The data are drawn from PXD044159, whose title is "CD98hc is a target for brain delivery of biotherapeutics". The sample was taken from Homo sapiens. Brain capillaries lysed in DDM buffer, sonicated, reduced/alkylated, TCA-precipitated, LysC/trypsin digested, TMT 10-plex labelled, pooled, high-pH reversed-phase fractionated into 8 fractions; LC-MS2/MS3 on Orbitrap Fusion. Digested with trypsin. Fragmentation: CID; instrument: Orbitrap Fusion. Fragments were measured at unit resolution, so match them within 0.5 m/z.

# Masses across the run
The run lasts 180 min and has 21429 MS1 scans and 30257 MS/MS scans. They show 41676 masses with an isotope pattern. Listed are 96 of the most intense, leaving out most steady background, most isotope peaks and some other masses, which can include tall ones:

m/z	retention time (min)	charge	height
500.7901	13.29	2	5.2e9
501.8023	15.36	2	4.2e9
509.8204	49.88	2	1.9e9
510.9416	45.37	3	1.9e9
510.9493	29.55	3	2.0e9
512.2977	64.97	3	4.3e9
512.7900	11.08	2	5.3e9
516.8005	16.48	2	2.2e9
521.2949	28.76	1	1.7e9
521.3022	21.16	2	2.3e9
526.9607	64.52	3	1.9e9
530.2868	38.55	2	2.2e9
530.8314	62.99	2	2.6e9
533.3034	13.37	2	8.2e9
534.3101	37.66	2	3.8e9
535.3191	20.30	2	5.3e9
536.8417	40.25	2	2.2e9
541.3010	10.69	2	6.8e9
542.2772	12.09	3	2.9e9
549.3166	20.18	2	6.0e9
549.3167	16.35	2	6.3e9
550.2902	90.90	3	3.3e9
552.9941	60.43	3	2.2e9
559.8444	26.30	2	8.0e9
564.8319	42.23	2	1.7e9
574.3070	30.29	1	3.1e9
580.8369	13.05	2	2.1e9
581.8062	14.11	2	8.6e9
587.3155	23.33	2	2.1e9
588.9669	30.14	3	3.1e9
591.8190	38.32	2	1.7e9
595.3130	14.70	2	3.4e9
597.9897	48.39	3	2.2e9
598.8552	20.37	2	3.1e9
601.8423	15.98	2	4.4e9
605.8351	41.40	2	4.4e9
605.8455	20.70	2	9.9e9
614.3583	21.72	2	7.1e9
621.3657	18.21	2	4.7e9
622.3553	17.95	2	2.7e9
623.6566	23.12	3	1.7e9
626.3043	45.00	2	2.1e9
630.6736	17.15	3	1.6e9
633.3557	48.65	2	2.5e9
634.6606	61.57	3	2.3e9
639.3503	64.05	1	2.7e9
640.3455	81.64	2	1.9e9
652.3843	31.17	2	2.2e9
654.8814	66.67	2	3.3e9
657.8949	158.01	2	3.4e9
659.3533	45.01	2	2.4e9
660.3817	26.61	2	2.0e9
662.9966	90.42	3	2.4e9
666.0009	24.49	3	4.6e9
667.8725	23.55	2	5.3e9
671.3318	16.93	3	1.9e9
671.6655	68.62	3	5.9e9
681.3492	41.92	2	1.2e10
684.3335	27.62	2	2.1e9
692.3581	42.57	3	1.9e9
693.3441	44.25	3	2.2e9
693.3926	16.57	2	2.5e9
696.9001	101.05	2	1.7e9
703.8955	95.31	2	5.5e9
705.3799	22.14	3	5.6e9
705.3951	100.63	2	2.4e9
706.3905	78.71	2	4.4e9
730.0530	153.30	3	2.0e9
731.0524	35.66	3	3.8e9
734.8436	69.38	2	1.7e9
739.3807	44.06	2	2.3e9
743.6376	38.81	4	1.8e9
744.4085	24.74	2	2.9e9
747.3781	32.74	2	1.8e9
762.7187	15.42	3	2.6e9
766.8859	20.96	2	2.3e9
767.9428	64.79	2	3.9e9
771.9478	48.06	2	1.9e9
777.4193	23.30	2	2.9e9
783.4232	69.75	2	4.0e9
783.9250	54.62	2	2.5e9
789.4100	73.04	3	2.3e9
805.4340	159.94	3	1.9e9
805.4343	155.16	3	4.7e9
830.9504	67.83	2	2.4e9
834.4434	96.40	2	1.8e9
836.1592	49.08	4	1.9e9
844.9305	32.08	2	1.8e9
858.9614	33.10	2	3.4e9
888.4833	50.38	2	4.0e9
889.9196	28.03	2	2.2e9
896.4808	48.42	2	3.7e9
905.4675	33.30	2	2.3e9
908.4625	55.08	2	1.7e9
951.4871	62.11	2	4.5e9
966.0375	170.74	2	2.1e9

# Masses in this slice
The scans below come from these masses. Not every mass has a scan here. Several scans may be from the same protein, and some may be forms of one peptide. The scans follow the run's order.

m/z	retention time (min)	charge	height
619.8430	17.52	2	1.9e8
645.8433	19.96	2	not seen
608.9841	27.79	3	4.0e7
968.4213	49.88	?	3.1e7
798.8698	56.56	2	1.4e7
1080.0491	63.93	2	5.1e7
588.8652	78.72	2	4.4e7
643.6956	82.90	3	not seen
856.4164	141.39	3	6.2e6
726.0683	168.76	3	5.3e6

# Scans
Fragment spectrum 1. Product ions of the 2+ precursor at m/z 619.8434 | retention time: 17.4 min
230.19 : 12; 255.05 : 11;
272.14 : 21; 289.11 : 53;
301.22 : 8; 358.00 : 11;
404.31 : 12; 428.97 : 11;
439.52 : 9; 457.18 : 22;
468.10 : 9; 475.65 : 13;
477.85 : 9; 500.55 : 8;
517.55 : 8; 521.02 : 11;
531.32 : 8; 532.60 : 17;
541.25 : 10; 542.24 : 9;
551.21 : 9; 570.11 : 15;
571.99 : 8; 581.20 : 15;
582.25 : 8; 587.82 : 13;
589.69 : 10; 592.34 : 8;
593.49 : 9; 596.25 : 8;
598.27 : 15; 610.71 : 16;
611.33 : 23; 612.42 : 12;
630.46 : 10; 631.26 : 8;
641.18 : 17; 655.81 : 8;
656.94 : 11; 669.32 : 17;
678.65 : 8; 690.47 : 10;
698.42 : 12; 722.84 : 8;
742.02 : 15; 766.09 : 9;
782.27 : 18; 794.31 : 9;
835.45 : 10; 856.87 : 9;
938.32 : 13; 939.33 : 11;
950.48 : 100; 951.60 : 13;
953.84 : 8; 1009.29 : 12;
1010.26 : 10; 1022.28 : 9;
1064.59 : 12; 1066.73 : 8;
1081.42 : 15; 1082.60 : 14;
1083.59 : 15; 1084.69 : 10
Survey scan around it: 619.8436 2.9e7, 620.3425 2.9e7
Peak assignments: 272.14: y(2)-NH3; 289.11: y(2); 301.22: b(1); 358.00: b(2); 404.31: y(3); 457.18: b(3); 541.25: y(4); 581.20: y(5)-NH3; 598.27: y(5); 610.71: precursor-H2O++; 641.18: b(5); 669.32: y(6); 698.42: b(6); 782.27: y(7); 835.45: b(7); 938.32: y(9); 950.48: b(8); 951.60: b(8) M+1; 1064.59: b(9)
Candidate: (tmt)-AGVLAGHDNR - high

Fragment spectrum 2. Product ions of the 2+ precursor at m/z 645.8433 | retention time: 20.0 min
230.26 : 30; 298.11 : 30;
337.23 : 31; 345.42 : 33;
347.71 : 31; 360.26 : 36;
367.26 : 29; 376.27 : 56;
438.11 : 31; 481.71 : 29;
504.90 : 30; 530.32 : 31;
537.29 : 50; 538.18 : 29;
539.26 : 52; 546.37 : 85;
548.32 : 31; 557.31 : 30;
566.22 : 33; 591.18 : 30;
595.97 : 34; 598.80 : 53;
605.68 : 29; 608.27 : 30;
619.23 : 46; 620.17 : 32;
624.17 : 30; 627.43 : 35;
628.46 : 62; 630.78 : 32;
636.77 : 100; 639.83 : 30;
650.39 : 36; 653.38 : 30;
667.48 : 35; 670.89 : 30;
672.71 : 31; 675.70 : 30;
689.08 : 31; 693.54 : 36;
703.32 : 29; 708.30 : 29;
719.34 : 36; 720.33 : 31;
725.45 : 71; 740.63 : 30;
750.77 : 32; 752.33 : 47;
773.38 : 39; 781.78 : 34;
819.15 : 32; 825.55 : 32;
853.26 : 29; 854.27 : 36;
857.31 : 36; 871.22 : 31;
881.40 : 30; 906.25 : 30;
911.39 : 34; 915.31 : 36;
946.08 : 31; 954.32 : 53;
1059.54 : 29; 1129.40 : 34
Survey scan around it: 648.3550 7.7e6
Peak assignments: 337.23: b(3); 376.27: y(1); 438.11: b(4); 539.26: y(2); 546.37: y(6)++; 566.22: b(5); 636.77: precursor-H2O++; 708.30: y(3)-NH3; 725.45: y(3); 752.33: b(6); 853.26: y(4); 915.31: b(7)
Candidate: AQHTQWYK(tmt) - high

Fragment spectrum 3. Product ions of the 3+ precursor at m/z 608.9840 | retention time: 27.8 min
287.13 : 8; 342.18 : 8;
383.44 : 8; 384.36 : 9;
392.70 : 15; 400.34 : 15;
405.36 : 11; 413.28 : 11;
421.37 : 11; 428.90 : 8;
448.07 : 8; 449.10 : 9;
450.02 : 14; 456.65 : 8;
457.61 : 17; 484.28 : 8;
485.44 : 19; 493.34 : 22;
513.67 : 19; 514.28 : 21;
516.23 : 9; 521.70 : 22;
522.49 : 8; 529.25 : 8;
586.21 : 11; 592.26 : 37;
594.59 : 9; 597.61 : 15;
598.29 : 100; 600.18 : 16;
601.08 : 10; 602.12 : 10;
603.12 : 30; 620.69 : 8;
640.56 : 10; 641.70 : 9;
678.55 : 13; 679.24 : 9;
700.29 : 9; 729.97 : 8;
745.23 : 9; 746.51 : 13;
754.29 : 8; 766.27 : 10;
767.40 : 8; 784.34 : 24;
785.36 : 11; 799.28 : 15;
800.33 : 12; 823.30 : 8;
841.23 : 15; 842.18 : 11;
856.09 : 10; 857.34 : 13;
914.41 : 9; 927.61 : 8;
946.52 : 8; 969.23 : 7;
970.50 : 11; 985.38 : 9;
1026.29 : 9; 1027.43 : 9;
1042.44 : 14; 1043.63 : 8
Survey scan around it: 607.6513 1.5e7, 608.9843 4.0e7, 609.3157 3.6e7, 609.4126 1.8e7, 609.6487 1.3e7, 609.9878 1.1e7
Peak assignments: no ion series assigned
Candidate: unknown

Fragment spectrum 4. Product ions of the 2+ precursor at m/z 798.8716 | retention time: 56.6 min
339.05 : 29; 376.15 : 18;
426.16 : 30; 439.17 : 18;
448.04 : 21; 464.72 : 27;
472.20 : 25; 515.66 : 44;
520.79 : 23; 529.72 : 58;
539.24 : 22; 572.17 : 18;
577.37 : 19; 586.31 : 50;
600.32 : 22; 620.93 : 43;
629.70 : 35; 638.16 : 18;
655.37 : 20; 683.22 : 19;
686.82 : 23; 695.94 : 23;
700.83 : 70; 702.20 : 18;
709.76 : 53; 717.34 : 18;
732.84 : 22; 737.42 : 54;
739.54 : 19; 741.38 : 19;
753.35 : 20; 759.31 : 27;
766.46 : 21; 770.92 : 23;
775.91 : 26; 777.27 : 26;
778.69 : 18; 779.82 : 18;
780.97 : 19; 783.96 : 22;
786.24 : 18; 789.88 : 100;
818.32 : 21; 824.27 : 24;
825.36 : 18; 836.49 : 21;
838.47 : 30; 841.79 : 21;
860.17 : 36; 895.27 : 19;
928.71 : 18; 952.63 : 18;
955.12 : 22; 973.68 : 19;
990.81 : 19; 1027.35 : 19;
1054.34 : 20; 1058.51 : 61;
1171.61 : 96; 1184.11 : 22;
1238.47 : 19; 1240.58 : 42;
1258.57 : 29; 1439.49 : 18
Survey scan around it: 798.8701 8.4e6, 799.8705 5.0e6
Peak assignments: 339.05: y(2); 426.16: y(3); 472.20: b(2); 529.72: b(8)++; 539.24: y(4); 586.31: b(9)++; 600.32: b(4); 702.20: y(5); 709.76: b(11)++; 737.42: b(5); 759.31: y(6); 789.88: precursor-H2O++; 838.47: b(6); 860.17: y(7); 1054.34: y(9); 1058.51: b(8); 1171.61: b(9); 1238.47: y(11); 1240.58: b(10)-H2O; 1258.57: b(10)
Candidate: (tmt)-ELAGHTGYLSC(cam)C(cam) - high

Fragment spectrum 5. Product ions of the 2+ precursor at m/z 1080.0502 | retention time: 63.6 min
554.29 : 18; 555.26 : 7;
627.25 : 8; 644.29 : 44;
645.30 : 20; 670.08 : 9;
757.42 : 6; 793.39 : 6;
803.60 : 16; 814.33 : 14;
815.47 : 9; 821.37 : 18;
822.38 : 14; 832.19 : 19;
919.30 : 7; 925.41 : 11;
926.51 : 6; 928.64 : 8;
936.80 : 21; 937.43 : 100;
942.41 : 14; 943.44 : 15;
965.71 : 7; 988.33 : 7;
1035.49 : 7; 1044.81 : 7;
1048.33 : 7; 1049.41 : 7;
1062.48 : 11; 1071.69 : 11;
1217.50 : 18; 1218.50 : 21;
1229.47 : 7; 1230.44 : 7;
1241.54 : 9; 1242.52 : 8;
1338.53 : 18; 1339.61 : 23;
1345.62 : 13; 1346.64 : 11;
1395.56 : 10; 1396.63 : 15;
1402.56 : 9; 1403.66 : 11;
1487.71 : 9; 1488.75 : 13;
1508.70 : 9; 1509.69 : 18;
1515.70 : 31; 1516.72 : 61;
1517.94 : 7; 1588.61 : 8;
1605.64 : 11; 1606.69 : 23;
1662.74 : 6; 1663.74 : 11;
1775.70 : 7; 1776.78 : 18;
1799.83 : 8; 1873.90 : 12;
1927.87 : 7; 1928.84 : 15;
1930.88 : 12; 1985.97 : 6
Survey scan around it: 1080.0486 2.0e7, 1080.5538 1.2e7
Peak assignments: 554.29: b(4); 555.26: b(4) M+1; 627.25: y(6)-NH3; 644.29: y(6); 645.30: y(6) M+1; 670.08: y(13)++; 757.42: y(7); 793.39: a(7); 803.60: y(16)++; 814.33: y(8); 815.47: y(8) M+1; 821.37: b(7); 832.19: y(17)++; 925.41: y(9)-NH3; 926.51: y(9)-NH3 M+1; 937.43: y(19)++; 942.41: y(9); 1217.50: b(11); 1241.54: y(12); 1242.52: y(12) M+1; 1338.53: y(13); 1345.62: b(12); 1346.64: b(12) M+1; 1395.56: y(14); 1402.56: b(13); 1487.71: a(14); 1508.70: y(15); 1515.70: b(14); 1588.61: y(16)-NH3; 1605.64: y(16); 1662.74: y(17); 1775.70: y(18); 1927.87: b(18)
Candidate: (tmt)-GPP(ox)GPP(ox)GPP(ox)GEQGLP(ox)GLEGR - medium

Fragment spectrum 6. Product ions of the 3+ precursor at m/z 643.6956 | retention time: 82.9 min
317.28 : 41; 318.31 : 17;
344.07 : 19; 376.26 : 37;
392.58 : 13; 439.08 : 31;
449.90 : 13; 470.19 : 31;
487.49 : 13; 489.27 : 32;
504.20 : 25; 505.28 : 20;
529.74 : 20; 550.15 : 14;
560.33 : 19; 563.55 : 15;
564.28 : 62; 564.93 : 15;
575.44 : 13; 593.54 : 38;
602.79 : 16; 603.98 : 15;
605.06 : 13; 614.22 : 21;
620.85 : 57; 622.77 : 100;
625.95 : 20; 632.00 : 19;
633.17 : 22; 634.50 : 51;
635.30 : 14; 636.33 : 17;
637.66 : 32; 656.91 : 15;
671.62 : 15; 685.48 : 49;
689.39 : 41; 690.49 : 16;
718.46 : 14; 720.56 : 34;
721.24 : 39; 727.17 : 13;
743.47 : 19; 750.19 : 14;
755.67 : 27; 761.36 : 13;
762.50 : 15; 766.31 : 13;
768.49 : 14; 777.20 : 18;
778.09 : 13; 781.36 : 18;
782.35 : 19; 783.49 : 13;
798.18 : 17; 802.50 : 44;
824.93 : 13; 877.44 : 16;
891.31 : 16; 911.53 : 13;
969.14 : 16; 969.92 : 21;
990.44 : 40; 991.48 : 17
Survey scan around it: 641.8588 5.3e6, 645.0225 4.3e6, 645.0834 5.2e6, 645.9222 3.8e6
Peak assignments: 317.28: b(1); 376.26: y(1); 489.27: y(2); 560.33: y(3); 564.28: b(9)++; 620.85: b(10)++; 637.66: precursor-H2O+++; 685.48: b(11)++; 689.39: y(4); 690.49: y(4) M+1; 721.24: b(12)++; 768.49: b(13)-H2O++; 802.50: y(5); 891.31: b(7); 990.44: b(8); 991.48: b(8) M+1
Candidate: (tmt)-SDAESTAVHLEALK(tmt) - fairly high

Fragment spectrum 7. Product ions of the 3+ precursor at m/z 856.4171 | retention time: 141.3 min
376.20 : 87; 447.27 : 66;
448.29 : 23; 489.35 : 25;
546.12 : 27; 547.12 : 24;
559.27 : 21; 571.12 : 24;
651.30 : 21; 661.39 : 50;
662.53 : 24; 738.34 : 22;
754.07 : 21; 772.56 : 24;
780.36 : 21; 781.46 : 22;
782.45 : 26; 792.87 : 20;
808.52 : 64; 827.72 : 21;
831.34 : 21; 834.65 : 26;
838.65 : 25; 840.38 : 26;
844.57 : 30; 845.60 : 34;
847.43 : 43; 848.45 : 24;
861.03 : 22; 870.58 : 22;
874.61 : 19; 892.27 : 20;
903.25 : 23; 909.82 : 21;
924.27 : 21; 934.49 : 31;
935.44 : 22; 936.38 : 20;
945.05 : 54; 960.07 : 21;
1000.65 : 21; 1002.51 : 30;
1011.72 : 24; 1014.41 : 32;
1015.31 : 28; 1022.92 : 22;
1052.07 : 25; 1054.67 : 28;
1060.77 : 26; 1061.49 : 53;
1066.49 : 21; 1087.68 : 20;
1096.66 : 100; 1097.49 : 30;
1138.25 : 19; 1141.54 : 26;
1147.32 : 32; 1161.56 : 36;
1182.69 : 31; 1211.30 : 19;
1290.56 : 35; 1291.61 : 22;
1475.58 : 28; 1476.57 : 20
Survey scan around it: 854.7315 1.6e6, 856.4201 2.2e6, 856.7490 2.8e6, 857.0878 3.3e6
Peak assignments: 376.20: y(1); 447.27: y(2); 448.29: y(2) M+1; 651.30: b(3); 661.39: y(4); 662.53: y(4) M+1; 738.34: b(10)++; 780.36: b(4); 808.52: b(12)-H2O++; 847.43: y(5); 848.45: y(5) M+1; 861.03: b(13)++; 934.49: y(6); 935.44: y(6) M+1; 945.05: b(14)-H2O++; 1002.51: b(15)-H2O++; 1011.72: b(15)++; 1014.41: b(6); 1052.07: b(16)-H2O++; 1087.68: b(17)-H2O++; 1096.66: b(17)++; 1161.56: b(7); 1290.56: b(8); 1291.61: b(8) M+1; 1475.58: b(10); 1476.57: b(10) M+1
Candidate: (tmt)-EEYESFFEGQSASWDVAK(tmt) - high

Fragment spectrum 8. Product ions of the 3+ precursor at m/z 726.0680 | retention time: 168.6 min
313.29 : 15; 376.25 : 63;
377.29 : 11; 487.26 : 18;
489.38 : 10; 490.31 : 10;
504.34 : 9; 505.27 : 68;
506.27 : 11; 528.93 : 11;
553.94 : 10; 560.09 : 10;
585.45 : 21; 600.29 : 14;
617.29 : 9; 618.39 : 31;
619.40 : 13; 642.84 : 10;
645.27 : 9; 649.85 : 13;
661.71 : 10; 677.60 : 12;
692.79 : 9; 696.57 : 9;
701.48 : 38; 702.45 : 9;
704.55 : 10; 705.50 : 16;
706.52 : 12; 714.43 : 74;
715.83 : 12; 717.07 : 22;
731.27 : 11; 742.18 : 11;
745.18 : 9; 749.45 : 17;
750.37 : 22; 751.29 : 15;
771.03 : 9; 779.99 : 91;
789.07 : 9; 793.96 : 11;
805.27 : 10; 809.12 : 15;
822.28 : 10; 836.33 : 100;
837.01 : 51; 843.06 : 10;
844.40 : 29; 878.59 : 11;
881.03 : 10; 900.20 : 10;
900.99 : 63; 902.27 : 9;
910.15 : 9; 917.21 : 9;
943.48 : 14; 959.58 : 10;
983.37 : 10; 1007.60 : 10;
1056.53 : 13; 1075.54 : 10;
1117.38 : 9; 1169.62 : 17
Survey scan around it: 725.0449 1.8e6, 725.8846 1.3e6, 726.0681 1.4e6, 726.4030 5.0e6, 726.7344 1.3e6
Peak assignments: 376.25: y(1); 377.29: y(1) M+1; 487.26: y(2)-H2O; 504.34: y(6)++; 505.27: y(2); 506.27: y(2) M+1; 528.93: b(8)++; 585.45: b(9)++; 617.29: y(8)++; 618.39: y(3); 619.40: y(3) M+1; 649.85: b(10)++; 705.50: b(11)-H2O++; 714.43: b(11)++; 749.45: y(4); 771.03: b(12)-H2O++; 779.99: b(12)++; 836.33: b(13)++; 878.59: y(5); 881.03: y(13)++; 900.99: b(14)++; 943.48: b(7); 1007.60: y(6); 1056.53: b(8); 1169.62: b(9)
Candidate: (tmt)-VSQNGDILIEEMIEK(tmt) - high

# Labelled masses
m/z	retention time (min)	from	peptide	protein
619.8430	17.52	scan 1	(tmt)-AGVLAGHDNR	GNB1 (or a close relative)
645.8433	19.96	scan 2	AQHTQWYK(tmt)	RAB11FIP5
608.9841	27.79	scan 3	unknown	-
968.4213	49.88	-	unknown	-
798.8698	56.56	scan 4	(tmt)-ELAGHTGYLSC(cam)C(cam)	GNB1
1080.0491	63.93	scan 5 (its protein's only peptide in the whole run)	(tmt)-GPP(ox)GPP(ox)GPP(ox)GEQGLP(ox)GLEGR (uncertain)	COL5A3, if the peptide is right (rests on one peptide)
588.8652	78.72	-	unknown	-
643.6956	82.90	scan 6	(tmt)-SDAESTAVHLEALK(tmt)	SYNE1
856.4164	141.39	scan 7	(tmt)-EEYESFFEGQSASWDVAK(tmt)	PTPRK
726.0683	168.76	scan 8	(tmt)-VSQNGDILIEEMIEK(tmt)	SYNE1

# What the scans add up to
- Scans 1 and 4: 2 peptides of Guanine nucleotide-binding protein G(I)/G(S)/G(T) subunit beta-1 (GNB1, P62873). These scans cover residues 138-149 and 305-314 of its 340 residues. 1 of the peptides could also come from a close relative.
- Scans 6 and 8: 2 peptides of Nesprin-1 (SYNE1, Q8NF91). These scans cover residues 4266-4279 and 7803-7817 of its 8797 residues.